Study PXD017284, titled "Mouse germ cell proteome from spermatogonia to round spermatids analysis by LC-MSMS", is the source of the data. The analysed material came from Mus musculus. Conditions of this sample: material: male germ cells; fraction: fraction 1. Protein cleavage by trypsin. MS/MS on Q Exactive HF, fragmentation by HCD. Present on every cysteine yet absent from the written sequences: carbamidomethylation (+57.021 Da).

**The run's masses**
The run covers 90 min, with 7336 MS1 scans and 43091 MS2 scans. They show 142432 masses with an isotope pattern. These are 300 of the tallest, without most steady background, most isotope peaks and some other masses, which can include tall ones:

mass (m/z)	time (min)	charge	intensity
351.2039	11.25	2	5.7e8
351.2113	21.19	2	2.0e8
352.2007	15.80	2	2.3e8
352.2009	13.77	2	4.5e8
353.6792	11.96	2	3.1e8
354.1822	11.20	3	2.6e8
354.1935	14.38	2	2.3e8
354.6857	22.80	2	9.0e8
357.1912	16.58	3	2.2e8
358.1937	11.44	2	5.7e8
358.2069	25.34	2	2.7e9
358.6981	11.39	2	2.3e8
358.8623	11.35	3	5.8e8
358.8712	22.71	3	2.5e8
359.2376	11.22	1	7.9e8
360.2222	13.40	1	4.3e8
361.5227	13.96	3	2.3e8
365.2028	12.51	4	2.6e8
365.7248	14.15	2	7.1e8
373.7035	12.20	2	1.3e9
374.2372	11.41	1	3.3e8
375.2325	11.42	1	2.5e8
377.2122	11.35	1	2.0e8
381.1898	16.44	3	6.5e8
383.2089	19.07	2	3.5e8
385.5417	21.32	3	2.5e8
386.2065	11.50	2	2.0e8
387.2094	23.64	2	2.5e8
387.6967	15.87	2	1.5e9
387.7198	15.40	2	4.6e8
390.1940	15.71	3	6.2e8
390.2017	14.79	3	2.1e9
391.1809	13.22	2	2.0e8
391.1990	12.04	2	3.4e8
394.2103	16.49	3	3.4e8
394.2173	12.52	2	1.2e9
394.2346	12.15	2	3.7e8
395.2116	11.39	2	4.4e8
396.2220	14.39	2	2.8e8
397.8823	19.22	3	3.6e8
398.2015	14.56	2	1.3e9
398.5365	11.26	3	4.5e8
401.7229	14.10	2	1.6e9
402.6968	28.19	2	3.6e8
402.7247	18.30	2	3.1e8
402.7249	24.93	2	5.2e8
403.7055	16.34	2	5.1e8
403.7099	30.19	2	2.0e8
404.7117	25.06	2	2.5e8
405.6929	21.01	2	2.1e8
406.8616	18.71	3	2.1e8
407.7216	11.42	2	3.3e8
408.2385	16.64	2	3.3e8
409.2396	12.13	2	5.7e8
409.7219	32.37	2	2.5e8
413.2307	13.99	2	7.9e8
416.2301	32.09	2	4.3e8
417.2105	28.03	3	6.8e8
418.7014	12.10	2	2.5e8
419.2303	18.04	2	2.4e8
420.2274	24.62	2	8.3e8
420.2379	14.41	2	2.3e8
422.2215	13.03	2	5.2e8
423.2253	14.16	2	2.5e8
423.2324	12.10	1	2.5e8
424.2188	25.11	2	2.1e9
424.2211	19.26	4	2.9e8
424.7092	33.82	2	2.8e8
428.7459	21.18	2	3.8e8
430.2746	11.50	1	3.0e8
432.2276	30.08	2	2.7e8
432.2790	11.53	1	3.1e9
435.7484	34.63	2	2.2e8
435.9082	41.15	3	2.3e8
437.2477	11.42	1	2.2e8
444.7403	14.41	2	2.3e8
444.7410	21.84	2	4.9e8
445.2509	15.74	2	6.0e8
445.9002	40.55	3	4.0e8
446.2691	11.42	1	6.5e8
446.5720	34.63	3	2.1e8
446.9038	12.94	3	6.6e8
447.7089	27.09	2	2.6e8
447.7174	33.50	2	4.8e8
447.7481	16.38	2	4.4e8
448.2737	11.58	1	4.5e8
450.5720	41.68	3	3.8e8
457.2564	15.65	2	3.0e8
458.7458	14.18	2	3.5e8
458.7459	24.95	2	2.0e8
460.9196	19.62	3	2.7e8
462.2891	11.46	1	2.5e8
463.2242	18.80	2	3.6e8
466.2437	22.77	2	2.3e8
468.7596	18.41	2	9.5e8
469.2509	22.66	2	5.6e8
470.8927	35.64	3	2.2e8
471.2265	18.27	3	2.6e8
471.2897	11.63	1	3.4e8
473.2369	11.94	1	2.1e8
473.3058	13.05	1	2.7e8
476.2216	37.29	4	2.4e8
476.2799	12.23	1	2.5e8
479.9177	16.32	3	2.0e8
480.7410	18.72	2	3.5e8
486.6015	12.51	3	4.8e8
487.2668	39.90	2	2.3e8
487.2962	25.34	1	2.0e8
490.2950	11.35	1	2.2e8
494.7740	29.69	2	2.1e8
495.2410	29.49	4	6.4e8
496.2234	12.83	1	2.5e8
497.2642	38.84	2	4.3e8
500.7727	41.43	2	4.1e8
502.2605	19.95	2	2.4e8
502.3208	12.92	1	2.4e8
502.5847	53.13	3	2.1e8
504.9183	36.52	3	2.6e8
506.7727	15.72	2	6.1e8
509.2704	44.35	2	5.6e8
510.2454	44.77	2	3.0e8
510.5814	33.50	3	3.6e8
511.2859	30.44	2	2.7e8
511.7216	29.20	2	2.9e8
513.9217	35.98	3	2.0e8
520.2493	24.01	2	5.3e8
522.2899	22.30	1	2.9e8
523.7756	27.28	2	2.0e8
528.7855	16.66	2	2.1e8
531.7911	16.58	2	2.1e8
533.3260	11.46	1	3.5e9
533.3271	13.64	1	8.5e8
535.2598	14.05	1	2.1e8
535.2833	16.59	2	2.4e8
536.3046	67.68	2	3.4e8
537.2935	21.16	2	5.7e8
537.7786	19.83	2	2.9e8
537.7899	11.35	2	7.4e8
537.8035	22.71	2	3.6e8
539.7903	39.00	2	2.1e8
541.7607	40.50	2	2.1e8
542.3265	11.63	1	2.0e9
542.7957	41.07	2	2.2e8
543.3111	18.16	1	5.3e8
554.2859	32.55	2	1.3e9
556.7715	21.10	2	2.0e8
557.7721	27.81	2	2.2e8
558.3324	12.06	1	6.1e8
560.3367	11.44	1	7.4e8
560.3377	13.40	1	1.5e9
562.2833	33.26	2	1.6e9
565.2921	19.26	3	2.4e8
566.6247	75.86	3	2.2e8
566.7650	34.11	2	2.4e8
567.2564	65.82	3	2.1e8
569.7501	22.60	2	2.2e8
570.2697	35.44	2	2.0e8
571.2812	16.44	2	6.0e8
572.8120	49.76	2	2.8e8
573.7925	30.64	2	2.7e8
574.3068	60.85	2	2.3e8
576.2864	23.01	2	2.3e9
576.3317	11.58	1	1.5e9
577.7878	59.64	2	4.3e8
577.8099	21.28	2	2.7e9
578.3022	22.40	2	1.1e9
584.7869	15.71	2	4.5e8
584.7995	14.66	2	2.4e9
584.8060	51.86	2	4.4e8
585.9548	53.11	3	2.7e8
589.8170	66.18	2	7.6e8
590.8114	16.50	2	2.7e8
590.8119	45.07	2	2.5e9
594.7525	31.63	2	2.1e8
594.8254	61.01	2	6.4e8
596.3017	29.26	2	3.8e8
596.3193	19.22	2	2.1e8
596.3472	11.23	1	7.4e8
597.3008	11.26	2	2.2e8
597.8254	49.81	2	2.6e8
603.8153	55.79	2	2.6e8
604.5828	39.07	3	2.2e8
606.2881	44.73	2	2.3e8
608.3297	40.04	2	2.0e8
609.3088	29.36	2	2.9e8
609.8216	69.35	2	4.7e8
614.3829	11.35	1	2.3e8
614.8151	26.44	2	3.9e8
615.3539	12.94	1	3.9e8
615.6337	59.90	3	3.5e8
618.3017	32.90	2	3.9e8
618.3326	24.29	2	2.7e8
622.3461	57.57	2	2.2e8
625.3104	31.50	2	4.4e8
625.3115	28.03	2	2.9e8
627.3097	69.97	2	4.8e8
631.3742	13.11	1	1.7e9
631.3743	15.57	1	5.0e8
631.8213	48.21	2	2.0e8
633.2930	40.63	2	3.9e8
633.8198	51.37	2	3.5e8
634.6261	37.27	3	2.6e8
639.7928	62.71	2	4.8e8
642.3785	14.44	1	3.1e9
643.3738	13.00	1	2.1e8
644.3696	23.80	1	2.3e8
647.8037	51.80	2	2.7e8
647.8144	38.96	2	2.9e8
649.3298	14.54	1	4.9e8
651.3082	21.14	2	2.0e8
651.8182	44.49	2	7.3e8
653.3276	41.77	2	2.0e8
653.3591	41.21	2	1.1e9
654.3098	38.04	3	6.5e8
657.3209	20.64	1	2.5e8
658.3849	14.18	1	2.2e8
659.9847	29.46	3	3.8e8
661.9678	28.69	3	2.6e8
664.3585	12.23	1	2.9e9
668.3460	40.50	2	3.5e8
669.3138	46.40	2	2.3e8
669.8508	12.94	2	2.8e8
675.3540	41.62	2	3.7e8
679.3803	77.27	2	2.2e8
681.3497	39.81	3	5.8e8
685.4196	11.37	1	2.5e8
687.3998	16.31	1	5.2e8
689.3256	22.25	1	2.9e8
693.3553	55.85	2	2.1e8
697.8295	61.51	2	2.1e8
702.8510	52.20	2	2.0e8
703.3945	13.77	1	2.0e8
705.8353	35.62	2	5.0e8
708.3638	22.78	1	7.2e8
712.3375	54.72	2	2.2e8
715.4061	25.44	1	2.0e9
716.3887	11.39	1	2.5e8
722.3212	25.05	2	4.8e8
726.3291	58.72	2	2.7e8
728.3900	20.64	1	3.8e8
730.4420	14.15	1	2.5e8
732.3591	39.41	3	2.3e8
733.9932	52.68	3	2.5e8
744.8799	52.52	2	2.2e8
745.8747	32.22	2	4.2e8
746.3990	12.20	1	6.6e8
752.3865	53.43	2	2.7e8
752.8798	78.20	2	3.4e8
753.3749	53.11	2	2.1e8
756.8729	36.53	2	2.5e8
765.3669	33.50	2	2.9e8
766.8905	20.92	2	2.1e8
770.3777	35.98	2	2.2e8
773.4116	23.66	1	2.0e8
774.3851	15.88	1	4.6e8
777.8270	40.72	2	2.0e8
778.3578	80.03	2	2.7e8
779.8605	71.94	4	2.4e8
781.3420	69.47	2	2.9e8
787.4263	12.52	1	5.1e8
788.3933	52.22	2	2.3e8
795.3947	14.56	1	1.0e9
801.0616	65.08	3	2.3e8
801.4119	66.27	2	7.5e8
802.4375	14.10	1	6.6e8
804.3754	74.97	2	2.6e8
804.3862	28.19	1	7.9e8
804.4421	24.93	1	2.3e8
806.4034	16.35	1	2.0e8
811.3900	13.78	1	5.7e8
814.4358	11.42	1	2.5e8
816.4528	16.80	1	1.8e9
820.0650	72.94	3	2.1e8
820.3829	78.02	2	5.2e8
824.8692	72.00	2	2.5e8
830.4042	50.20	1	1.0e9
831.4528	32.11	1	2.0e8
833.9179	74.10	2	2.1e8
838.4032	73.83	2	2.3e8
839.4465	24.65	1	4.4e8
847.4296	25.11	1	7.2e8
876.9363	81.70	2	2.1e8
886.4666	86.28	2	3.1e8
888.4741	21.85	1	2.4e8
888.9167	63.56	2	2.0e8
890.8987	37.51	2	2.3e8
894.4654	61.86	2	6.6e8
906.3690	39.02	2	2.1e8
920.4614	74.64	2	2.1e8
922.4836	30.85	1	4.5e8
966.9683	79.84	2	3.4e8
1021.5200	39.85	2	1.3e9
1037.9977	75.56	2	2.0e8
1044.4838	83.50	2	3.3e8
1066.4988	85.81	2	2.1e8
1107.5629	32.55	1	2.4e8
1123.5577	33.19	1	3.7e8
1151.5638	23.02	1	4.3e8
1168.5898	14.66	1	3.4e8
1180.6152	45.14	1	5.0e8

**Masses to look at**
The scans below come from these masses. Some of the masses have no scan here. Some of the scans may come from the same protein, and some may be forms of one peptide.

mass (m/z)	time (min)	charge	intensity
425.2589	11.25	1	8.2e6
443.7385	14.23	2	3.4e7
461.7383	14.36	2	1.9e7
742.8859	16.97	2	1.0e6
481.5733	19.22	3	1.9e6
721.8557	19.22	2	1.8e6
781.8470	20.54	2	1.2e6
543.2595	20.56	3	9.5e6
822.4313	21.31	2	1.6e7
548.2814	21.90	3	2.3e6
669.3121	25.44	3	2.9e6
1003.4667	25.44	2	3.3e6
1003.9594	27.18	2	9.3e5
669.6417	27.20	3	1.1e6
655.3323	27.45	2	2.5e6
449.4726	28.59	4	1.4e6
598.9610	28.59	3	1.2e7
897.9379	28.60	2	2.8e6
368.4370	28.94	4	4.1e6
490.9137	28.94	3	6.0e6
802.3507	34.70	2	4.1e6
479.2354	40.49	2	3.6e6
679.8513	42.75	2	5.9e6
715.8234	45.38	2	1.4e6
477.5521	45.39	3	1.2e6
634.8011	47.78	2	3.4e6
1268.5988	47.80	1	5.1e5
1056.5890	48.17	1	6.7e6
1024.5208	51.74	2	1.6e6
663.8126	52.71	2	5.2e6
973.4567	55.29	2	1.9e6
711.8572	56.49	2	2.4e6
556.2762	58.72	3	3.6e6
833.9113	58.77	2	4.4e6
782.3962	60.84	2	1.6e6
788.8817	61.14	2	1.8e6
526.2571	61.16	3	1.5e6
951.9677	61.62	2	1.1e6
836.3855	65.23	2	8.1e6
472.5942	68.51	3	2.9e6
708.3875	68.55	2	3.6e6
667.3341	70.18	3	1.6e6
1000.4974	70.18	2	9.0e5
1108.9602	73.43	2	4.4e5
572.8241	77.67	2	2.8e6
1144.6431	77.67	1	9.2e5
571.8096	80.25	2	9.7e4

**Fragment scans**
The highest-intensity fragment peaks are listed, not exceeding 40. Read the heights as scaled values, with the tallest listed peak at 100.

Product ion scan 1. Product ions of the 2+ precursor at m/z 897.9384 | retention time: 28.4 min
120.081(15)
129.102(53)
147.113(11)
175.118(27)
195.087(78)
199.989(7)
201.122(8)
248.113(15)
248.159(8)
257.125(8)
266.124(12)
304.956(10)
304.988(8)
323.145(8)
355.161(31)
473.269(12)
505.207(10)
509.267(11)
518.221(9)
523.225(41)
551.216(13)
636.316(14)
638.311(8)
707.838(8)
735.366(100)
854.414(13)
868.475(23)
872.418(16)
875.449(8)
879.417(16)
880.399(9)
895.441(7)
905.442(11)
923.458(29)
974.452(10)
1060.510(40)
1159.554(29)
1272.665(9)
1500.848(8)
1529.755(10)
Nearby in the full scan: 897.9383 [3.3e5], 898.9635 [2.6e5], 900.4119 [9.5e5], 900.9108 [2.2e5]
First choice: HGAGAEISTVHPEQYAK
Conf.: 99%
From: Phosphatidylinositol 5-phosphate 4-kinase type-2 gamma (Pip4k2c, Q91XU3)
Fragment ions:
735.366	y6+
195.087	b2+
129.102	y1-H2O+
523.225	b6+
1060.510	b11+
355.161	int(PEQ)
923.458	b10+
1159.554	y10+
872.418	y7+
248.113	b3-H2O+
636.316	b7+
854.414	y7-H2O+
266.124	b3+
509.267	y4+
905.442	b10-H2O+
147.113	y1+
1529.755	y14+
505.207	b6-H2O+
518.221	int(PEQY)
1272.665	y11+
638.311	y5+
707.838	b14++
323.145	b4+
257.125	int(GAGA)
201.122	y2-NH3+

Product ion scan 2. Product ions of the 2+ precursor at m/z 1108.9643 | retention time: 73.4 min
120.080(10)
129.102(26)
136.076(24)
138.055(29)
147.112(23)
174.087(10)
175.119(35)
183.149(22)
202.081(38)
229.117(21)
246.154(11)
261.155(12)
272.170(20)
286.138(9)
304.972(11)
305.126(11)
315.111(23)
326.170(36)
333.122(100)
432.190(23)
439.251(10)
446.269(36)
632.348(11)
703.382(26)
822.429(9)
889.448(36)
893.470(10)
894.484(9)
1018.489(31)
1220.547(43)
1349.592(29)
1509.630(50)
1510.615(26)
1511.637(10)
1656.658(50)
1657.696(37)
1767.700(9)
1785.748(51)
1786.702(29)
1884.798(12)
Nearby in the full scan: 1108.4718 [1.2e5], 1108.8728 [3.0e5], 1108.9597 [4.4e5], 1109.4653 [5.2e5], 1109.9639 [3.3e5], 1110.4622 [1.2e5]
First choice: NSMVEFCESDEGEAWSLAR
Conf.: 99%
From: E3 ubiquitin-protein ligase MYCBP2 (Mycbp2, Q7TPH6)
Fragment ions:
333.122	b3+
1785.748	y15+
1509.630	y13+
1220.547	y11+
202.081	b2+
889.448	y8+
446.269	y4+
175.119	y1+
1018.489	y9+
1349.592	y12+
703.382	y6+
432.190	b4+
315.111	b3-H2O+
229.117	int(VE)
1884.798	y16+
632.348	y5+
246.154	y2+
305.126	a3+
174.087	a2+
120.080	immonium F

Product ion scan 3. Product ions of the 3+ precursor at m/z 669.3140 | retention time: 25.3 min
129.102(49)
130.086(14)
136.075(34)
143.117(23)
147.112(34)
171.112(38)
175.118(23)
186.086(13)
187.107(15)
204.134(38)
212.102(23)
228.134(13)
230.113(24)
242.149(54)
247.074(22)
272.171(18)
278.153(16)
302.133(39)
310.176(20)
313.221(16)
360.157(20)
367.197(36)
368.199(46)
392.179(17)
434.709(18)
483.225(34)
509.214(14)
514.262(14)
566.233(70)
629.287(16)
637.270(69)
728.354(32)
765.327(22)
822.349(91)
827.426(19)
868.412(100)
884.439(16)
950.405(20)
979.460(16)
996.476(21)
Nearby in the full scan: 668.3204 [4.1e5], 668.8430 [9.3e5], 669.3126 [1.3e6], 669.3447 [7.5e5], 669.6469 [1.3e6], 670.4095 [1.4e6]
First choice: DGNKVDVVGATQGQAGSCSR
Conf.: 99%
From: Eukaryotic translation initiation factor 4B (Eif4b, Q8BGD9)
Fragment ions:
822.349	y8+
566.233	y5+
637.270	y6+
728.354	b7+
230.113	int(GAT)
212.102	int(GAT-H2O)
175.118	y1+
765.327	y7+
950.405	y9+
827.426	b8+
629.287	b6+
884.439	b9+
509.214	y4+
514.262	b5+
228.134	int(VGA)

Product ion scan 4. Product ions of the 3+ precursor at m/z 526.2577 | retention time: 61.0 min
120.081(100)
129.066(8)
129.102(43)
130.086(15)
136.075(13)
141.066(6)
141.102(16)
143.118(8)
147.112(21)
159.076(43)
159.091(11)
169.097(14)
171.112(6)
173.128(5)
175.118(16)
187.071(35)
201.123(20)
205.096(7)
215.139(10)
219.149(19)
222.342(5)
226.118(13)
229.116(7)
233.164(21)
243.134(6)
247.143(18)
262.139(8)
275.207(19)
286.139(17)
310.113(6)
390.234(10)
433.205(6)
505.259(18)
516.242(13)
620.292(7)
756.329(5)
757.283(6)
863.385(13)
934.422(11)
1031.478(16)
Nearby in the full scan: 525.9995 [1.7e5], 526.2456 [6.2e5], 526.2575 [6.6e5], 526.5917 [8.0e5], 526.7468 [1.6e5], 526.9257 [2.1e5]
First choice: DAVFIPAGWDN(+0.98)DKK
Conf.: 99%
From: Cytoplasmic dynein 1 light intermediate chain 1 (Dync1li1, Q8R1Q8)
Fragment ions:
120.081	immonium F
159.076	a2+
129.102	y1-H2O+
187.071	b2+
147.112	y1+
275.207	y2+
219.149	int(VF-CO)
247.143	int(VF)
505.259	y4+
286.139	b3+
1031.478	y9+
141.102	int(PA-CO)
130.086	y1-NH3+
169.097	int(PA)
516.242	y9++
863.385	y7+
226.118	int(PAG)
934.422	y8+
159.091	immonium W
390.234	y3+
143.118	int(AV-CO)
129.066	int(AG)
620.292	y5+
433.205	b4+
171.112	int(AV)

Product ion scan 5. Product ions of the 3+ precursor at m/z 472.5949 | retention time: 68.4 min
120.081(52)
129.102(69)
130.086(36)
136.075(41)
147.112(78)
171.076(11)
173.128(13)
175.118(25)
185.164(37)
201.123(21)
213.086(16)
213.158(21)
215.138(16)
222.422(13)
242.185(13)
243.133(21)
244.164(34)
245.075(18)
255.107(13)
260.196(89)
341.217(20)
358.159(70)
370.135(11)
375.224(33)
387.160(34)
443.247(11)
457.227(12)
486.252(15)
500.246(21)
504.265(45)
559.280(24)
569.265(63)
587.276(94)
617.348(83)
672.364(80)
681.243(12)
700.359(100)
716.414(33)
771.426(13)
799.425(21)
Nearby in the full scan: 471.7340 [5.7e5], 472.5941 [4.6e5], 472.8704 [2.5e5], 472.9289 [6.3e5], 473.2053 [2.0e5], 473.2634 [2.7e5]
First choice: DRDISLVIEDLK
Conf.: 99%
From: HAUS augmin-like complex subunit 1 (Haus1, Q8BHX1)
Fragment ions:
700.359	b6+
587.276	b5+
260.196	y2+
617.348	y5+
672.364	a6+
147.112	y1+
358.159	int(IED)
129.102	y1-H2O+
569.265	b5-H2O+
504.265	y4+
185.164	int(LV-CO)
130.086	y1-NH3+
387.160	b3+
375.224	y3+
716.414	y6+
559.280	a5+
213.158	int(LV)
243.133	int(IE)
500.246	b4+
799.425	b7+
201.123	int(IS)
245.075	int(ED)
215.138	int(IE-CO)
486.252	y4-H2O+
255.107	b2-NH3+
242.185	y2-H2O+
173.128	int(IS-CO)
457.227	int(VIED)
370.135	b3-NH3+

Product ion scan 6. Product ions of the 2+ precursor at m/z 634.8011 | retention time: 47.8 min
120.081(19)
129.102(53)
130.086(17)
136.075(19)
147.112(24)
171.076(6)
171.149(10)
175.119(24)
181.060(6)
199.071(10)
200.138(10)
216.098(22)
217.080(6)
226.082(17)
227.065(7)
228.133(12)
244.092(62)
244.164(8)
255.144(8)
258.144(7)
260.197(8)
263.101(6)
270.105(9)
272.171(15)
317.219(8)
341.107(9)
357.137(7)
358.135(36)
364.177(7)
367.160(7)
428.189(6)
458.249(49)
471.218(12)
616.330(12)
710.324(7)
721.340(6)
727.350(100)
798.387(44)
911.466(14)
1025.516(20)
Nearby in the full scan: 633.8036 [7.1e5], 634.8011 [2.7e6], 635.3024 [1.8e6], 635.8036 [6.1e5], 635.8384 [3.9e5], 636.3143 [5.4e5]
First choice: NENLAPGDWPR
Conf.: 99%
From: tRNA (guanine(26)-N(2))-dimethyltransferase (Trmt1, Q3TX08)
Fragment ions:
727.350	y6+
244.092	b2+
458.249	y3+
798.387	y7+
358.135	b3+
175.119	y1+
216.098	a2+
1025.516	y9+
226.082	b2-H2O+
272.171	y2+
911.466	y8+
471.218	b4+
228.133	int(NL)
200.138	int(NL-CO)
270.105	int(PGD)
341.107	b3-NH3+
255.144	y2-NH3+
364.177	y6++
227.065	b2-NH3+
710.324	y6-NH3+

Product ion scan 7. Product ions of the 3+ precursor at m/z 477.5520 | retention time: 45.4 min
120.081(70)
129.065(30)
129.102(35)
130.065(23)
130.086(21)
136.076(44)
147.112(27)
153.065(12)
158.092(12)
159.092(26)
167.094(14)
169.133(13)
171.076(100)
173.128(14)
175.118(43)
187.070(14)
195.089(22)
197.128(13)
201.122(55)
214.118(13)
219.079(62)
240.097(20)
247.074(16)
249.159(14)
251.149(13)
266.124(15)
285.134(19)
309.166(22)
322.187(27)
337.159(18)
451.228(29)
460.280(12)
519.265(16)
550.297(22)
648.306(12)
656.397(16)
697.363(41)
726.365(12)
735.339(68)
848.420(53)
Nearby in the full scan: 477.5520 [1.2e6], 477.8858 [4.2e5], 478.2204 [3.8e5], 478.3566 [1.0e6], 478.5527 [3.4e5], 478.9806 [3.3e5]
First choice: DMAAGHLSEAWSR
Conf.: 99%
From: E3 ubiquitin-protein ligase MYCBP2 (Mycbp2, Q7TPH6)
Fragment ions:
735.339	y6+
219.079	a2+
848.420	y7+
175.118	y1+
159.092	immonium W
337.159	int(AAGH)
519.265	y4+
247.074	b2+
266.124	int(AGH)
158.092	y1-NH3+
648.306	y5+

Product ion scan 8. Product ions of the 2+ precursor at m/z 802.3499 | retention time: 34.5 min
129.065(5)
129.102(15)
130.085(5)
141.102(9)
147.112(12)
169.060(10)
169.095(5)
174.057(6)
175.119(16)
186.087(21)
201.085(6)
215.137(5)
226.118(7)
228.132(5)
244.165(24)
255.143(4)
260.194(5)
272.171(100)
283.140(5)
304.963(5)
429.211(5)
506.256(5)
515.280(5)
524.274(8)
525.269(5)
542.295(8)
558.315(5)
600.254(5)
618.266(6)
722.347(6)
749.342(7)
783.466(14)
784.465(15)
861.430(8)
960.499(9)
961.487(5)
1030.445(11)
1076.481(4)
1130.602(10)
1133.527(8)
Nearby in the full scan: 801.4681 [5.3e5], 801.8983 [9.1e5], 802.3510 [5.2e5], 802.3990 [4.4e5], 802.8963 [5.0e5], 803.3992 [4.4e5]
First choice: (+42.01)-MEPAGGGGGVSSSTDPR
Conf.: 90%
From: F-box only protein 22 (Fbxo22, Q78JE5)
Fragment ions:
272.171	y2+
186.087	int(AGG)
175.119	y1+
1133.527	y13+
226.118	int(PAG)
749.342	y7+
174.057	b1+
283.140	int(PAGG)
1076.481	y12+
255.143	y2-NH3+

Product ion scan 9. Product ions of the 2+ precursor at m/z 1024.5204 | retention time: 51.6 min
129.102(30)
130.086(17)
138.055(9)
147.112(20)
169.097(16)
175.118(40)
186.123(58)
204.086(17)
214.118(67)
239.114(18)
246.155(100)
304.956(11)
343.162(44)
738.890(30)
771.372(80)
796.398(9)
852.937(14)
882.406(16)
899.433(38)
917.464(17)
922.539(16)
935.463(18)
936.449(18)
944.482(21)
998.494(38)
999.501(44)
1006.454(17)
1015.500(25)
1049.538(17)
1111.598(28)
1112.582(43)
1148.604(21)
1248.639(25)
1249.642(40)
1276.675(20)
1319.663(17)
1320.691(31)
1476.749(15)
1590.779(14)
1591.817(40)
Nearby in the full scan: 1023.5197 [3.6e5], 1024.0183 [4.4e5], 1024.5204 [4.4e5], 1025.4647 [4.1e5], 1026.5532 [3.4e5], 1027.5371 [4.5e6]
First choice: NVELN(+0.98)GVAHLVQPNQADAR as its M+2 isotope
Conf.: 90%
From: tRNA (guanine(26)-N(2))-dimethyltransferase (Trmt1, Q3TX08)
Fragment ions:
246.155	y2+
771.372	y7+
214.118	b2+
186.123	a2+
999.501	y9+ 13C
343.162	b3+
175.118	y1+
1249.642	y11+ 13C
998.494	y9+
899.433	y8+
1111.598	y10+
1248.639	y11+
936.449	b18++
935.463	b9+
1319.663	y12+
917.464	b9-H2O+
882.406	y8-NH3+
1590.779	y15+

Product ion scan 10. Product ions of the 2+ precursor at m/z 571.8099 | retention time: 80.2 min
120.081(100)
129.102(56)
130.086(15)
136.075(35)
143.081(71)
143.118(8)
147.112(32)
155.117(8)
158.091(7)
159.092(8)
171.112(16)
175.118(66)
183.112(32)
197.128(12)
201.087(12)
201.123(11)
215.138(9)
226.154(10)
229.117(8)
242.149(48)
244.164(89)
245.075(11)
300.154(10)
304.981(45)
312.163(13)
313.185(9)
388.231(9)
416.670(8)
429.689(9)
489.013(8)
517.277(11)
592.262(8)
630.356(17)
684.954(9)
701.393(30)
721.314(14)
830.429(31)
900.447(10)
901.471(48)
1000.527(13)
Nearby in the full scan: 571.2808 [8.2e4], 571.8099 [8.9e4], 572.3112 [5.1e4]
First choice: (+43.01)-VVAEALENVR
Conf.: 85%
From: F-box only protein 22 (Fbxo22, Q78JE5)
Fragment ions:
143.081	b1+
175.118	y1+
901.471	y8+
242.149	b2+
830.429	y7+
701.393	y6+
630.356	y5+
517.277	y4+
300.154	int(VAE)
388.231	y3+
313.185	b3+
158.091	y1-NH3+

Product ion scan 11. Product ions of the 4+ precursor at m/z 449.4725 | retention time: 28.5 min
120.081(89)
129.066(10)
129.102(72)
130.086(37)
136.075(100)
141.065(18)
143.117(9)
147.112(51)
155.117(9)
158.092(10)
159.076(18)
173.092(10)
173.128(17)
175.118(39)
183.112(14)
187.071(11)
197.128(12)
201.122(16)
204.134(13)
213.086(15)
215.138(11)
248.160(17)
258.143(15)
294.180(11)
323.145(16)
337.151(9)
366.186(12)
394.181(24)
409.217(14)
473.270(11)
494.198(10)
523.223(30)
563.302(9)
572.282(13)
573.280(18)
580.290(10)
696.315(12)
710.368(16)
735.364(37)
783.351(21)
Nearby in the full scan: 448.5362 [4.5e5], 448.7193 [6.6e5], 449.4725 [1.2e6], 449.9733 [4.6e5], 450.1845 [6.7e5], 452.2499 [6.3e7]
Same neutral mass as scan 1, in a different charge state and at about the same time. The peaks in common include that scan's b4+, b6+, y1+ and y6+.
First choice: HGAGAEISTVHPEQYAK
Conf.: 90%
From: Phosphatidylinositol 5-phosphate 4-kinase type-2 gamma (Pip4k2c, Q91XU3)
Fragment ions:
136.075	immonium Y
129.102	y1-H2O+
147.112	y1+
130.086	y1-NH3+
735.364	y6+
523.223	b6+
394.181	b5+
201.122	y2-NH3+
323.145	b4+
366.186	a5+
580.290	y10++

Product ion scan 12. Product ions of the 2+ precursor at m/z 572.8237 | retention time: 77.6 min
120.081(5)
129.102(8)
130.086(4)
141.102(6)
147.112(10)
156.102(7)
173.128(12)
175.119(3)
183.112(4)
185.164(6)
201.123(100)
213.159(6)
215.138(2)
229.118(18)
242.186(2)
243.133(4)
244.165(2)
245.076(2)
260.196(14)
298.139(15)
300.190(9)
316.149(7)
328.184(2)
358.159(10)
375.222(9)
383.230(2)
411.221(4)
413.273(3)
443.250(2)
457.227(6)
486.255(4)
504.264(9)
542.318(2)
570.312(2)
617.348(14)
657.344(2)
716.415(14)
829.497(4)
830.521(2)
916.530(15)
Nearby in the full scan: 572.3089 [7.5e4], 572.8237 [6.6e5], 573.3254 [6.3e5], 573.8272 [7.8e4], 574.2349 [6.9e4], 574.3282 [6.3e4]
Relative to scan 5, this peptide measures about 271.13 Da lighter. Recurring here: scan 5's y1+, y2+, y3+, y4+, y5+ and y6+. Moved by the same mass: that scan's b4+ to 229.118 (b2+ here), b5+ to 316.149 (b3+ here).
First choice: DISLVIEDLK
Conf.: 99%
From: HAUS augmin-like complex subunit 1 (Haus1, Q8BHX1)
Fragment ions:
201.123	a2+
229.118	b2+
298.139	b3-H2O+
916.530	y8+
716.415	y6+
260.196	y2+
617.348	y5+
147.112	y1+
358.159	int(IED)
300.190	int(SLV)
504.264	y4+
375.222	y3+
129.102	y1-H2O+
316.149	b3+
185.164	int(LV-CO)
213.159	int(LV)
457.227	int(VIED)
411.221	b4-H2O+
130.086	y1-NH3+
243.133	int(IE)
486.255	y4-H2O+
829.497	y7+
413.273	int(ISLV)
242.186	y2-H2O+
245.076	int(ED)
215.138	int(IE-CO)

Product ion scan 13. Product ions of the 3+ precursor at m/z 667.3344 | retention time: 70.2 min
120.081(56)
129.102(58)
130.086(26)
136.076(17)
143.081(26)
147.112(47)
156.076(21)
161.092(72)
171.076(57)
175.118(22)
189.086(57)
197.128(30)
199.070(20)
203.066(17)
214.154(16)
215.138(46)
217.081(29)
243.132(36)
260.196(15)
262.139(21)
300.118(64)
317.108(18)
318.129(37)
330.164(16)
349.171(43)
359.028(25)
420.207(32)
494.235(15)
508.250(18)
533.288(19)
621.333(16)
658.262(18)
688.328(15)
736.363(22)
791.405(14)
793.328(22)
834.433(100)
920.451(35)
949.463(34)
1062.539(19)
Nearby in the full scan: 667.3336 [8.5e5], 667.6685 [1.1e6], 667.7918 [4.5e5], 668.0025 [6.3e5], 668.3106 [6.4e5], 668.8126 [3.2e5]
First choice: TSELLEAGHLDPGFLASDK
Conf.: 99%
From: Arkadia (RNF111) N-terminal like PKA signaling regulator 2N (Ark2n, Q0VAW6)
Fragment ions:
834.433	y8+
161.092	a2+
300.118	b3-H2O+
129.102	y1-H2O+
171.076	b2-H2O+
189.086	b2+
120.081	immonium F
147.112	y1+
215.138	int(EL-CO)
349.171	y3+
318.129	b3+
243.132	int(EL)
920.451	b9-H2O+
949.463	y9+
420.207	y4+
217.081	int(SE)
130.086	y1-NH3+
262.139	y2+
199.070	int(SE-H2O)
1062.539	y10+
533.288	y5+
203.066	int(SD)
330.164	int(SEL)

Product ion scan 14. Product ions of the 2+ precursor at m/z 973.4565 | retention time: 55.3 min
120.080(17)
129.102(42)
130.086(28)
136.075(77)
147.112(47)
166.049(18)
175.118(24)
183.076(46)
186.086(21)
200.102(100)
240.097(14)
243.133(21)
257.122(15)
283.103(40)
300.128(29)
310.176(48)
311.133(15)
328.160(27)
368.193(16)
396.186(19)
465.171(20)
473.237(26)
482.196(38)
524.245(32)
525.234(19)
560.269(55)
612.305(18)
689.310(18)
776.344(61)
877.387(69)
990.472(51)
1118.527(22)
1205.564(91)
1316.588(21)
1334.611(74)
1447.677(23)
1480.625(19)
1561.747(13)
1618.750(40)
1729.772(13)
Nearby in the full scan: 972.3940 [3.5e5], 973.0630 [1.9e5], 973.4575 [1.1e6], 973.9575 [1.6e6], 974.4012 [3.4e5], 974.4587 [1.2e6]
First choice: AQQGNLESQLTSESYYK
Conf.: 99%
From: 52 kDa repressor of the inhibitor of the protein kinase (Thap12, Q9CUX1)
Fragment ions:
200.102	b2+
1205.564	y10+
136.075	immonium Y
1334.611	y11+
877.387	y7+
776.344	y6+
560.269	y4+
990.472	y8+
310.176	y2+
147.112	y1+
183.076	b2-NH3+
129.102	y1-H2O+
1618.750	y14+
482.196	b5-NH3+
300.128	int(QGN)
130.086	y1-NH3+
328.160	b3+
473.237	y3+
1447.677	y12+
1118.527	y9+
1316.588	y11-H2O+
186.086	int(QG)
243.133	int(LE)
689.310	y5+
612.305	b6+
257.122	int(QQ)
311.133	b3-NH3+
1729.772	y15-NH3+
1561.747	y13+

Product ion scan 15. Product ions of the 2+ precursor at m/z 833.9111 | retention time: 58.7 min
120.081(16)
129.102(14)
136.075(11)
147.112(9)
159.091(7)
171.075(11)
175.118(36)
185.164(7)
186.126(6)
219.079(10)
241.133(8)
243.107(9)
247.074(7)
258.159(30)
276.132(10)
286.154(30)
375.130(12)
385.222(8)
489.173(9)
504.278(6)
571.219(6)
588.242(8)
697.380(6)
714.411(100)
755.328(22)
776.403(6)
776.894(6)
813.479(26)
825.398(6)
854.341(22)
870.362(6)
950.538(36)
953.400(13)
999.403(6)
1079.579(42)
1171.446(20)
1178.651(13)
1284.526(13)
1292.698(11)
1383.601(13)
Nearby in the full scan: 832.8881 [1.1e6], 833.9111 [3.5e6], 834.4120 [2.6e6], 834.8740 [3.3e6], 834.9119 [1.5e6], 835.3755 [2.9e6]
First choice: N(+0.98)MQNVEHVPLTLDR
Conf.: 98%
From: Proteasome subunit beta type-1 (Psmb1, O09061)
Fragment ions:
714.411	y6+
1079.579	y9+
950.538	y8+
175.118	y1+
813.479	y7+
854.341	b7+
1178.651	y10+
375.130	b3+
1292.698	y11+
219.079	a2+
489.173	b4+
243.107	int(QN)
588.242	b5+
385.222	y3-H2O+
247.074	b2+
697.380	y6-NH3+
504.278	y4+
571.219	b5-NH3+
825.398	p-NH3++
776.403	y13++

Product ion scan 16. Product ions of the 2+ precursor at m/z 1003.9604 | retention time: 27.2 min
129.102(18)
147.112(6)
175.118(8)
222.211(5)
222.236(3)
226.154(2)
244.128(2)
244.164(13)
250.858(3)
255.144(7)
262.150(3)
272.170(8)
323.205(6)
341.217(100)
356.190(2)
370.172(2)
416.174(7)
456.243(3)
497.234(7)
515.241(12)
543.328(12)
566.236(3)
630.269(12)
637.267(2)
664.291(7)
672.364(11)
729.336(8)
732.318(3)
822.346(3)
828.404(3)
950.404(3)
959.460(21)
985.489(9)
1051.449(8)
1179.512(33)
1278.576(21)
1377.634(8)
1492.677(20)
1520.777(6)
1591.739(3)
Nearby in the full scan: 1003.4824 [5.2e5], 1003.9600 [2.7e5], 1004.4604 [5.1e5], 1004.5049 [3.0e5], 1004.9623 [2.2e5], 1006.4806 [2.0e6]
Against scan 3, the neutral mass is about 0.99 Da heavier. The peaks in common include scan 3's y1+, y5+, y6+, y8+ and y9+. Shifted by that mass: scan 3's b5+ to 515.241, b6+ to 630.269, b7+ to 729.336, b8+ to 828.404.
First choice: DGN(+0.98)KVDVVGATQGQAGSCSR
Conf.: 95%
From: Eukaryotic translation initiation factor 4B (Eif4b, Q8BGD9)
Fragment ions:
1179.512	y12+
1278.576	y13+
1492.677	y15+
630.269	b6+
515.241	b5+
729.336	b7+
1051.449	y10+
175.118	y1+
1377.634	y14+
497.234	b5-H2O+
416.174	b4+
566.236	y5+
262.150	y2+
828.404	b8+
1591.739	y16+
950.404	y9+
822.346	y8+
637.267	y6+

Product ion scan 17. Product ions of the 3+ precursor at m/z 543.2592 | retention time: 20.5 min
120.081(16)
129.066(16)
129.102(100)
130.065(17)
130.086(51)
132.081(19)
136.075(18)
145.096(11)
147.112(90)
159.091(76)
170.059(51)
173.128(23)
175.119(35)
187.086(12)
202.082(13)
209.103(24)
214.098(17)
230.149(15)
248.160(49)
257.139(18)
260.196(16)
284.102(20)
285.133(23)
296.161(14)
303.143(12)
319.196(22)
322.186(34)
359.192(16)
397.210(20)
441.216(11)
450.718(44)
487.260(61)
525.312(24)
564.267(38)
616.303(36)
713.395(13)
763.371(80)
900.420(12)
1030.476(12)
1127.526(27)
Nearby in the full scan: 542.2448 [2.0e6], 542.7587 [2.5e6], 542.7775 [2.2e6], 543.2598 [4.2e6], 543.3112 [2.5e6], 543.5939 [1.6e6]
First choice: WNSLPSDN(+0.98)HKETAK
Conf.: 85%
From: Mitochondrial import receptor subunit TOM34 (Tomm34, Q9CYG7)
Fragment ions:
129.102	y1-H2O+
147.112	y1+
159.091	immonium W
130.086	y1-NH3+
564.267	y10++
1127.526	y10+
319.196	y3+
284.102	b2-NH3+
359.192	int(KET)
713.395	y6+
1030.476	y9+

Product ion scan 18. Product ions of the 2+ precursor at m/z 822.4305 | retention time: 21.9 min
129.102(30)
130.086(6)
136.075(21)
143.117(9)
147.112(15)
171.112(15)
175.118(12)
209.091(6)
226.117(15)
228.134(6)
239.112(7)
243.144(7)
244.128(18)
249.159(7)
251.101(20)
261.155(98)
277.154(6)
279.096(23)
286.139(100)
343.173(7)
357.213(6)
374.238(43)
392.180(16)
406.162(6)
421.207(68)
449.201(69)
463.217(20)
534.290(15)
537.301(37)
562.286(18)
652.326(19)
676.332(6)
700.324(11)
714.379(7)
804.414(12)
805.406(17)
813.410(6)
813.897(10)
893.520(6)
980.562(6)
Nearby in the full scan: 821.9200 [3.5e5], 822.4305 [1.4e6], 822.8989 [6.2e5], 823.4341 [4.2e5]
First choice: RADLEDKTPDQLNK as its M+1 isotope
Conf.: 75%
From: 52 kDa repressor of the inhibitor of the protein kinase (Thap12, Q9CUX1), if the peptide is right
Fragment ions:
261.155	y2+
374.238	y3+
129.102	y1-H2O+
244.128	y2-NH3+
147.112	y1+
700.324	b6+
243.144	y2-H2O+
714.379	y6+
343.173	b3+
813.410	p-NH3++
357.213	y3-NH3+
130.086	y1-NH3+

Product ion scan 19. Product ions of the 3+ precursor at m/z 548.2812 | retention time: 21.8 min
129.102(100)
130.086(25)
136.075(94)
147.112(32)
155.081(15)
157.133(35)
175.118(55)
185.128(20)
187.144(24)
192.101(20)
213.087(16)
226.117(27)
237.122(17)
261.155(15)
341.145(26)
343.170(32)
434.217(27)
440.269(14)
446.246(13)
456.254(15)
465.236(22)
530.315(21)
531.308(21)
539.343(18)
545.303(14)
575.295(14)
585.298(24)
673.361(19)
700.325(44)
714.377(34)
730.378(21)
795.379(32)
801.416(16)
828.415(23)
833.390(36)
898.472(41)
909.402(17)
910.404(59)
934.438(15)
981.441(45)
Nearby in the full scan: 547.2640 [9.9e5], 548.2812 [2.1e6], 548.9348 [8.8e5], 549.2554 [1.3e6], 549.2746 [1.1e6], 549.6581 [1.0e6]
First choice: RADLEDKTPDQLNK
Conf.: 99%
From: 52 kDa repressor of the inhibitor of the protein kinase (Thap12, Q9CUX1)
Fragment ions:
129.102	y1-H2O+
700.325	b6+
714.377	y6+
147.112	y1+
343.170	b3+
341.145	int(PDQ)
130.086	y1-NH3+
585.298	b5+
828.415	b7+
465.236	b8++
261.155	y2+
456.254	b4+

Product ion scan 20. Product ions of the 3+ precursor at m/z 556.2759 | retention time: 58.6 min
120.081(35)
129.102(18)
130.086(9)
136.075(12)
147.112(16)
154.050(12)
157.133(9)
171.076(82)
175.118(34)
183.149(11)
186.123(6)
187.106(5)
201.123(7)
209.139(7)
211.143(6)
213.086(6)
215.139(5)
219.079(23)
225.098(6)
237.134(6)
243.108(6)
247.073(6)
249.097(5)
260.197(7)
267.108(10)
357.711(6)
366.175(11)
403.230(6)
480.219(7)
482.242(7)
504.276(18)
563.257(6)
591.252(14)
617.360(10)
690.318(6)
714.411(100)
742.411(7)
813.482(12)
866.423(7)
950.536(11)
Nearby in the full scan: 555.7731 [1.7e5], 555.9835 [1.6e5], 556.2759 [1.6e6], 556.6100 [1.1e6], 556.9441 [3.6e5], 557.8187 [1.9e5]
The same neutral mass as scan 15, in a different charge state and at about the same time. Recurring here: scan 15's b2+, y1+, y4+, y6+, y7+ and y8+.
First choice: N(+0.98)MQNVEHVPLTLDR
Conf.: 90%
Also possible: NMQN(+0.98)VEHVPLTLDR (confidence 5%)
Too few site-determining ions to place the modification firmly.
From: Proteasome subunit beta type-1 (Psmb1, O09061)
Fragment ions (top candidate):
714.411	y6+
175.118	y1+
219.079	a2+
504.276	y4+
813.482	y7+
366.175	int(VEH)
950.536	y8+
617.360	y5+
480.219	int(NVEH)
247.073	b2+
357.711	y6++
403.230	y3+

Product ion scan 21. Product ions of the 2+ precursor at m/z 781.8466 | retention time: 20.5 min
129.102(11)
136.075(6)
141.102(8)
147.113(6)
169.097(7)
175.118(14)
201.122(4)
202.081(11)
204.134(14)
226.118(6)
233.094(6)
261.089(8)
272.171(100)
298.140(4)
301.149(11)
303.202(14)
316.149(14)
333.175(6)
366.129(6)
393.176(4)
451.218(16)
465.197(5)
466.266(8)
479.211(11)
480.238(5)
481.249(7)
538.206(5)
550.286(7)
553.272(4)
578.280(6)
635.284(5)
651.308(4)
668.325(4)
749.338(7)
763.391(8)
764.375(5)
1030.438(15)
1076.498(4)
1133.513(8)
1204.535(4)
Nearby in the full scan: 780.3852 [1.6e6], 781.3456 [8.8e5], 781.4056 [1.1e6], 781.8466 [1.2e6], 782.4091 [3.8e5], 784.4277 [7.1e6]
First choice: MEPAGGGGGVSSSTDPR as its M+1 isotope
Conf.: 90%
From: F-box only protein 22 (Fbxo22, Q78JE5)
Fragment ions:
272.171	y2+
175.118	y1+
301.149	int(GGVS)
1133.513	y13+
261.089	b2+
749.338	y7+
233.094	a2+
226.118	int(PAG)
298.140	int(EPA)
1076.498	y12+
651.308	y15++

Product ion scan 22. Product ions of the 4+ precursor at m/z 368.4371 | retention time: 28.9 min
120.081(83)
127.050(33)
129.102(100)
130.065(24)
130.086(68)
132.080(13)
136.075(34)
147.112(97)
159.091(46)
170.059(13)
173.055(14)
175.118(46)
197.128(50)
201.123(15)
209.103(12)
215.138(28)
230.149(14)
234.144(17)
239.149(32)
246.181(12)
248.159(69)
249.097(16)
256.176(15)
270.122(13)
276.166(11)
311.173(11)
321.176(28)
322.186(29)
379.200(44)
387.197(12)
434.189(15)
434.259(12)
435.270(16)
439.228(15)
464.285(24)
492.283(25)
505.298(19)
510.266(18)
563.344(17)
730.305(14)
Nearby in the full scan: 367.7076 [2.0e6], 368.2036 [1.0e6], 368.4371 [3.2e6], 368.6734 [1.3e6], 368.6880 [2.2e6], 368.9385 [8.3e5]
First choice: VREEWEHAISSK
Conf.: 99%
From: E3 ubiquitin-protein ligase MYCBP2 (Mycbp2, Q7TPH6)
Fragment ions:
129.102	y1-H2O+
147.112	y1+
120.081	b2-NH3++
130.086	y1-NH3+
159.091	immonium W
239.149	b2-NH3+
322.186	int(HAI)
321.176	y3+
505.298	y5+
234.144	y2+
256.176	b2+
434.259	y4+

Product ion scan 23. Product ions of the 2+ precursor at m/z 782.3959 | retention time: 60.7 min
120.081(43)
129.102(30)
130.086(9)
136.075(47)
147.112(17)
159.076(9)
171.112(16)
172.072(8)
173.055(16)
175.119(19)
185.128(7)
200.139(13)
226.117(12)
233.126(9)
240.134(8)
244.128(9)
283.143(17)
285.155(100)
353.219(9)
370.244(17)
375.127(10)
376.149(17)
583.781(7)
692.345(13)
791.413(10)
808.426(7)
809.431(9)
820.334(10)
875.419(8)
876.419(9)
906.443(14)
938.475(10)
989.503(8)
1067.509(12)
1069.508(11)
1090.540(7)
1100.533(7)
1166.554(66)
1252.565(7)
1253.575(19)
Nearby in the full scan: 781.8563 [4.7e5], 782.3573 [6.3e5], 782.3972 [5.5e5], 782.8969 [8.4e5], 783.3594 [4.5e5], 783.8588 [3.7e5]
First choice: LGNLPYDVTEDSIK
Conf.: 99%
From: Eukaryotic translation initiation factor 4B (Eif4b, Q8BGD9)
Fragment ions:
285.155	b3+
1166.554	y10+
136.075	immonium Y
129.102	y1-H2O+
147.112	y1+
376.149	int(PYD)
171.112	b2+
906.443	y8+
692.345	y6+
1069.508	y9+
791.413	y7+
130.086	y1-NH3+
172.072	int(GN)
583.781	y10++

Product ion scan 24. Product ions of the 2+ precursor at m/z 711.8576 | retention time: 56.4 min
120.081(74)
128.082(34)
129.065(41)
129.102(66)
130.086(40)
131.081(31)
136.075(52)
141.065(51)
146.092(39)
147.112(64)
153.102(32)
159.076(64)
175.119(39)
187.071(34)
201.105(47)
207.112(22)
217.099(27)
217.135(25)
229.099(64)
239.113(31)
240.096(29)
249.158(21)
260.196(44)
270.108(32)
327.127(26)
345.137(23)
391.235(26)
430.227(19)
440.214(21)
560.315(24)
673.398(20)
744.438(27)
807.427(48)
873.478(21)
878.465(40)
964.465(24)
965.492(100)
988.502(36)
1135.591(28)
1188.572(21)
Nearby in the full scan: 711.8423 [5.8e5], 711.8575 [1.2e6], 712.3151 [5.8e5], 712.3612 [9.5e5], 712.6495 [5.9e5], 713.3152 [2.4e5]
First choice: GTEGLSASESLMLK
Conf.: 99%
From: E3 ubiquitin-protein ligase MYCBP2 (Mycbp2, Q7TPH6)
Fragment ions:
965.492	y9+
129.102	y1-H2O+
159.076	b2+
147.112	y1+
141.065	b2-H2O+
807.427	y7+
260.196	y2+
878.465	y8+
130.086	y1-NH3+
187.071	int(EG)
270.108	b3-H2O+
131.081	a2+
1135.591	y11+
391.235	y3+
327.127	b4-H2O+
345.137	b4+
440.214	b5-H2O+

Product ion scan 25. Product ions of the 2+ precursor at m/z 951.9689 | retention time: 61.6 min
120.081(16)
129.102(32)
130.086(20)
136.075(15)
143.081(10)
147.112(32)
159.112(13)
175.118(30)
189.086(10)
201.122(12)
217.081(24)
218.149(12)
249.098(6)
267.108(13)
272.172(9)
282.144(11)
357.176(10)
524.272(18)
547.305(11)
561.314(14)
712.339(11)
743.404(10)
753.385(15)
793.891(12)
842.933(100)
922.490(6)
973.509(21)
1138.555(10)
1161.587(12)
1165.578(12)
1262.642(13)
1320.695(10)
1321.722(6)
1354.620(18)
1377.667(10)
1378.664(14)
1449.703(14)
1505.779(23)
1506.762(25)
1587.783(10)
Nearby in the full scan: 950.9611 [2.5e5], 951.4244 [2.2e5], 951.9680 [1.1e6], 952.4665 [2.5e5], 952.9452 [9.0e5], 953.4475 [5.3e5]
First choice: SMPPSLETSPITDTDLAK
Conf.: 90%
From: E3 ubiquitin-protein ligase MYCBP2 (Mycbp2, Q7TPH6)
Fragment ions:
842.933	y16++
147.112	y1+
129.102	y1-H2O+
973.509	y9+
130.086	y1-NH3+
524.272	int(PPSLE)
201.122	y2-NH3+
1161.587	y11+
218.149	y2+
282.144	int(PPS)
547.305	y5+
1587.783	y15+

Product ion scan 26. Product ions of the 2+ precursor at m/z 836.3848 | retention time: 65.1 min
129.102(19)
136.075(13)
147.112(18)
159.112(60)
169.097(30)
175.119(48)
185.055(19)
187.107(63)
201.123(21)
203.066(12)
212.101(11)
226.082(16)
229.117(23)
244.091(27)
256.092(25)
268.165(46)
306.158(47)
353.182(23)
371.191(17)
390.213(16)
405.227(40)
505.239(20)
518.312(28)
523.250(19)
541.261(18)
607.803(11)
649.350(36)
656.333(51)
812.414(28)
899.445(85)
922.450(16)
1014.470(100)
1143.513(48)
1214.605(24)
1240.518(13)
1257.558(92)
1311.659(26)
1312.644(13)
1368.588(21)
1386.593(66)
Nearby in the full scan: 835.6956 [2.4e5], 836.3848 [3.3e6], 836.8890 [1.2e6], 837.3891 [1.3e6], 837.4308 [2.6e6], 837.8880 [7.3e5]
First choice: VSVENEDSYMLVMR
Conf.: 99%
From: Phosphatidylinositol 5-phosphate 4-kinase type-2 gamma (Pip4k2c, Q91XU3)
Fragment ions:
1014.470	y8+
1257.558	y10+
899.445	y7+
1386.593	y11+
187.107	b2+
159.112	a2+
1143.513	y9+
175.119	y1+
306.158	y2+
268.165	b3-H2O+
405.227	y3+
649.350	y5+
169.097	b2-H2O+
518.312	y4+
812.414	y6+
244.091	int(EN)
229.117	int(VE)
201.123	int(VE-CO)
1368.588	y11-H2O+
185.055	int(DS-H2O)
226.082	int(EN-H2O)
136.075	immonium Y
203.066	int(DS)

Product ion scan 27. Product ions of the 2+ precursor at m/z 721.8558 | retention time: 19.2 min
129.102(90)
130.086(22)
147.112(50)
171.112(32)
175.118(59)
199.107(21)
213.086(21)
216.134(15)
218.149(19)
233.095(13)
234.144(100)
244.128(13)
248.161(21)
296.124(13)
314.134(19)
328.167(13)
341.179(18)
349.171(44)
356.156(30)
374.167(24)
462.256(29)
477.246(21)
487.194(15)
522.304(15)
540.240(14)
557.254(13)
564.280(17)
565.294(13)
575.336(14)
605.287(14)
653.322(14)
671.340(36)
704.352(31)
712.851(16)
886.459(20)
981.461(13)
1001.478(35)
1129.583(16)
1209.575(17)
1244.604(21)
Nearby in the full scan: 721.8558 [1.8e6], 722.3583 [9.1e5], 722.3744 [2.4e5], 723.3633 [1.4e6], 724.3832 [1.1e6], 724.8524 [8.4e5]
First choice: TPDKDSSHLLDSK
Conf.: 99%
From: Cell division cycle-associated 7-like protein (Cdca7l, Q922M5)
Fragment ions:
234.144	y2+
129.102	y1-H2O+
147.112	y1+
349.171	y3+
671.340	y12++
1001.478	y9+
171.112	a2+
462.256	y4+
130.086	y1-NH3+
213.086	int(PD)
199.107	b2+
1244.604	y11+
886.459	y8+
314.134	b3+
341.179	int(PDK)
1209.575	b11+
1129.583	y10+
712.851	p-H2O++
216.134	y2-H2O+
605.287	b11++
575.336	y5+
565.294	y10++
244.128	int(DK)
296.124	b3-H2O+
557.254	b5+
981.461	b9+

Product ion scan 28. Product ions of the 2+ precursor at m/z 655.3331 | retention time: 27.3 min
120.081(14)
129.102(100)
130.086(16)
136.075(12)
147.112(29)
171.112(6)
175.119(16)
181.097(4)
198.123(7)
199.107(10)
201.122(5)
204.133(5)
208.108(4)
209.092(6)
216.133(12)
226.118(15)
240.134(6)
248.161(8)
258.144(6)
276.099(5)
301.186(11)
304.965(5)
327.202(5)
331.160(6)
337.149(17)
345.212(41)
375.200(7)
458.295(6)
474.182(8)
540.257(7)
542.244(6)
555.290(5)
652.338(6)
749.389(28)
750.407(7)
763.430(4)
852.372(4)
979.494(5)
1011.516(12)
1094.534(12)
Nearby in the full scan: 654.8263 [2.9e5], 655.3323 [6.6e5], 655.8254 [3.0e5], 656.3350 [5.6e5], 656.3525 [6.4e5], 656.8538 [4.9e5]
First choice: SKDDTAAYLPTK
Conf.: 99%
From: HEAT repeat-containing protein 5B (Heatr5b, Q8C547)
Fragment ions:
129.102	y1-H2O+
345.212	y3+
147.112	y1+
130.086	y1-NH3+
136.075	immonium Y
1094.534	y10+
216.133	b2+
199.107	b2-NH3+
248.161	y2+
198.123	b2-H2O+
458.295	y4+
331.160	b3+
327.202	y3-H2O+
763.430	y7+
852.372	b8+

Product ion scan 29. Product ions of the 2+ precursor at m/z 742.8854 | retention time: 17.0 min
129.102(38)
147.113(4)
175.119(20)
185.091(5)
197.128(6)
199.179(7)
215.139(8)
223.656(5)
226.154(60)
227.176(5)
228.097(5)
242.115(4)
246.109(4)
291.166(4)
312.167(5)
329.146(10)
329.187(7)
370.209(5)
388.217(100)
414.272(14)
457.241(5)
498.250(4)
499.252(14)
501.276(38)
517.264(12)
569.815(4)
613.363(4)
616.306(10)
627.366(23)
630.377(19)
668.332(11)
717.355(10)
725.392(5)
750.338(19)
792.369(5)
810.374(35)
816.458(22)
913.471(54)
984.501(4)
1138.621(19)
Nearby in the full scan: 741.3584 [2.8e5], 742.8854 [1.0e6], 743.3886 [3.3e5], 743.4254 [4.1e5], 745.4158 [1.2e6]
First choice: SGTTPKPVTN(+0.98)ATPGR
Conf.: 99%
From: Cell division cycle 5-like protein (Cdc5l, Q6A068)
Fragment ions:
913.471	y9+
501.276	y5+
175.119	y1+
1138.621	y11+
717.355	y7+
329.146	b4-H2O+
616.306	y6+
228.097	b3-H2O+
457.241	y9++
312.167	y3-NH3+
984.501	b10+
569.815	y11++
246.109	b3+

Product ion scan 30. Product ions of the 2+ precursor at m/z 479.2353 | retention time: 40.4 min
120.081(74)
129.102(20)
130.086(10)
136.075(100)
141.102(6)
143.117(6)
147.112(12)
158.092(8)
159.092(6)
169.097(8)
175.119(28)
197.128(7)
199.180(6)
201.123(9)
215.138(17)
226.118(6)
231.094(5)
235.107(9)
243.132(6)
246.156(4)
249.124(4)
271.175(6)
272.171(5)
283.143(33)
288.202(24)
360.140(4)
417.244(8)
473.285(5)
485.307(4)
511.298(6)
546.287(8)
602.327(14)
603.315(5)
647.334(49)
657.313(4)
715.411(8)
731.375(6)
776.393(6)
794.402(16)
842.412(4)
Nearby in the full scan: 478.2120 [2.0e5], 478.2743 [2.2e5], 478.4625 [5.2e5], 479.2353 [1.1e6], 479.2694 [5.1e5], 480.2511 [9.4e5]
First choice: YFTEELR
Conf.: 99%
From: Cell division cycle-associated 7-like protein (Cdca7l, Q922M5)
Fragment ions:
136.075	immonium Y
120.081	immonium F
647.334	y5+
283.143	a2+
175.119	y1+
288.202	y2+
215.138	int(EL-CO)
794.402	y6+
546.287	y4+
158.092	y1-NH3+
417.244	y3+
271.175	y2-NH3+
776.393	y6-H2O+
243.132	int(EL)
360.140	int(TEE)
249.124	int(FT)

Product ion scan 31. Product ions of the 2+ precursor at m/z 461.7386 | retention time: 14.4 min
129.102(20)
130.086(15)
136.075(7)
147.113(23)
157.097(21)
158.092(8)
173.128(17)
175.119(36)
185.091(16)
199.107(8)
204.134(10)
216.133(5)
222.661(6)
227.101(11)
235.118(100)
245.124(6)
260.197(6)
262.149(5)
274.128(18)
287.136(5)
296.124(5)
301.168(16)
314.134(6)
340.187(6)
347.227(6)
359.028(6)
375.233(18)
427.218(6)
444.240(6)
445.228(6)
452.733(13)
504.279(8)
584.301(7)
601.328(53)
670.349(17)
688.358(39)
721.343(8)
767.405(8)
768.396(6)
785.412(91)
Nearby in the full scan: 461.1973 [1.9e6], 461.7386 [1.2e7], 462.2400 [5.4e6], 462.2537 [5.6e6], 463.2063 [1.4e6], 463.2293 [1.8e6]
First choice: HPSPELSR
Conf.: 60%
Also possible: HPSPEISR (confidence 40%)
The I/L forms fit the peaks equally well.
From: E3 ubiquitin-protein ligase MYCBP2 (Mycbp2, Q7TPH6) (or a close relative)
Fragment ions (top candidate):
235.118	b2+
785.412	y7+
601.328	y5+
688.358	y6+
175.119	y1+
157.097	int(PS-CO)
375.233	y3+
670.349	y6-H2O+
185.091	int(PS)
301.168	y5++
452.733	p-H2O++
227.101	int(PE)
767.405	y7-H2O+
504.279	y4+
158.092	y1-NH3+
199.107	int(PE-CO)
584.301	y5-NH3+
427.218	int(SPEL)
314.134	int(SPE)
340.187	int(PEL)
245.124	y2-NH3+
296.124	int(SPE-H2O)
262.149	y2+

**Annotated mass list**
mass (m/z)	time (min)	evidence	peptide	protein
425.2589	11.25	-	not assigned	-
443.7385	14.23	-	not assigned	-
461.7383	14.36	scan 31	HPSPELSR (I or L uncertain)	Mycbp2 (or a close relative)
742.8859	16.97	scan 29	SGTTPKPVTN(+0.98)ATPGR	Cdc5l
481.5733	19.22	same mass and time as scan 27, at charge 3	TPDKDSSHLLDSK	Cdca7l
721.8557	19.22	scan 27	TPDKDSSHLLDSK	Cdca7l
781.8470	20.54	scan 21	MEPAGGGGGVSSSTDPR as its M+1 isotope	Fbxo22
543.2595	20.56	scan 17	WNSLPSDN(+0.98)HKETAK	Tomm34
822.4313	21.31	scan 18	RADLEDKTPDQLNK as its M+1 isotope (uncertain)	Thap12, if the peptide is right
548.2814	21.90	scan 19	RADLEDKTPDQLNK	Thap12
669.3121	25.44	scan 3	DGNKVDVVGATQGQAGSCSR	Eif4b
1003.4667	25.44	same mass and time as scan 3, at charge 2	DGNKVDVVGATQGQAGSCSR	Eif4b
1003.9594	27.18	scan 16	DGN(+0.98)KVDVVGATQGQAGSCSR	Eif4b
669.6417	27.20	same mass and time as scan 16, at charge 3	DGN(+0.98)KVDVVGATQGQAGSCSR	Eif4b
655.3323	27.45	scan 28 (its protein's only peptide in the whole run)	SKDDTAAYLPTK	Heatr5b (rests on one peptide)
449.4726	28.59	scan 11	HGAGAEISTVHPEQYAK	Pip4k2c
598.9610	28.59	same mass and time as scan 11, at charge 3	HGAGAEISTVHPEQYAK	Pip4k2c
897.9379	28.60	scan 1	HGAGAEISTVHPEQYAK	Pip4k2c
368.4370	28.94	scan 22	VREEWEHAISSK	Mycbp2
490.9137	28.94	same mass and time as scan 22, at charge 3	VREEWEHAISSK	Mycbp2
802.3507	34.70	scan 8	(+42.01)-MEPAGGGGGVSSSTDPR	Fbxo22
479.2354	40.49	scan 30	YFTEELR	Cdca7l
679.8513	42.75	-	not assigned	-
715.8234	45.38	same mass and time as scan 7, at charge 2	DMAAGHLSEAWSR	Mycbp2
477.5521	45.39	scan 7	DMAAGHLSEAWSR	Mycbp2
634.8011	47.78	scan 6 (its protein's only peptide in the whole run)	NENLAPGDWPR	Trmt1 (rests on one peptide)
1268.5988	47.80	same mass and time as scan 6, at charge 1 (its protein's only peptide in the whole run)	NENLAPGDWPR	Trmt1 (rests on one peptide)
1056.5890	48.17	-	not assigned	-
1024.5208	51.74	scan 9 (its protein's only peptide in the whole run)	NVELN(+0.98)GVAHLVQPNQADAR as its M+2 isotope	Trmt1 (rests on one peptide)
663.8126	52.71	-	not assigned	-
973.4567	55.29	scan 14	AQQGNLESQLTSESYYK	Thap12
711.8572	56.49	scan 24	GTEGLSASESLMLK	Mycbp2
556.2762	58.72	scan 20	N(+0.98)MQNVEHVPLTLDR (site uncertain)	Psmb1
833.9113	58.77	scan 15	N(+0.98)MQNVEHVPLTLDR	Psmb1
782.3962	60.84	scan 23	LGNLPYDVTEDSIK	Eif4b
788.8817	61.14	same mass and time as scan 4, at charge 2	DAVFIPAGWDN(+0.98)DKK	Dync1li1
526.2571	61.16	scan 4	DAVFIPAGWDN(+0.98)DKK	Dync1li1
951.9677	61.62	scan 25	SMPPSLETSPITDTDLAK	Mycbp2
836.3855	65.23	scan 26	VSVENEDSYMLVMR	Pip4k2c
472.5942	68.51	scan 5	DRDISLVIEDLK	Haus1
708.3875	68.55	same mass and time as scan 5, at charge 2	DRDISLVIEDLK	Haus1
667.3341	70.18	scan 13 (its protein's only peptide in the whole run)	TSELLEAGHLDPGFLASDK	Ark2n (rests on one peptide)
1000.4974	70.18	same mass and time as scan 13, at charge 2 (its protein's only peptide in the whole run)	TSELLEAGHLDPGFLASDK	Ark2n (rests on one peptide)
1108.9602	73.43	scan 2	NSMVEFCESDEGEAWSLAR	Mycbp2
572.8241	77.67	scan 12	DISLVIEDLK	Haus1
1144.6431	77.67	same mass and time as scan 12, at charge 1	DISLVIEDLK	Haus1
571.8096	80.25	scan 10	(+43.01)-VVAEALENVR	Fbxo22

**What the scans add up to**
- Scans 1, 11 and 26: 2 peptides of Phosphatidylinositol 5-phosphate 4-kinase type-2 gamma (Pip4k2c, Q91XU3). These scans cover residues 191-204 and 394-410 of its 421 residues.
- Scans 2, 7, 22, 24, 25 and 31: 6 peptides of E3 ubiquitin-protein ligase MYCBP2 (Mycbp2, Q7TPH6). These scans cover residues 2662-2680, 2832-2845, 3524-3541, 3588-3595, 4055-4066 and 4252-4264 of its 4749 residues. 1 of the peptides could also come from a close relative.
- Scans 3, 16 and 23: 2 peptides of Eukaryotic translation initiation factor 4B (Eif4b, Q8BGD9). These scans cover residues 100-113 and 526-545 of its 611 residues.
- Scans 5 and 12: 2 peptides of HAUS augmin-like complex subunit 1 (Haus1, Q8BHX1). These scans cover residues 48-59 of its 278 residues.
- Scans 6 and 9: 2 peptides of tRNA (guanine(26)-N(2))-dimethyltransferase (Trmt1, Q3TX08). These scans cover residues 131-141 and 195-213 of its 663 residues.
- Scans 8, 10 and 21: 2 peptides of F-box only protein 22 (Fbxo22, Q78JE5). These scans cover residues 1-17 and 86-95 of its 402 residues.
- Scans 14 and 19: 2 peptides of 52 kDa repressor of the inhibitor of the protein kinase (Thap12, Q9CUX1). These scans cover residues 40-53 and 556-572 of its 758 residues. Scan 18 may belong here too.
- Scans 27 and 30: 2 peptides of Cell division cycle-associated 7-like protein (Cdca7l, Q922M5). These scans cover residues 62-68 and 153-165 of its 438 residues.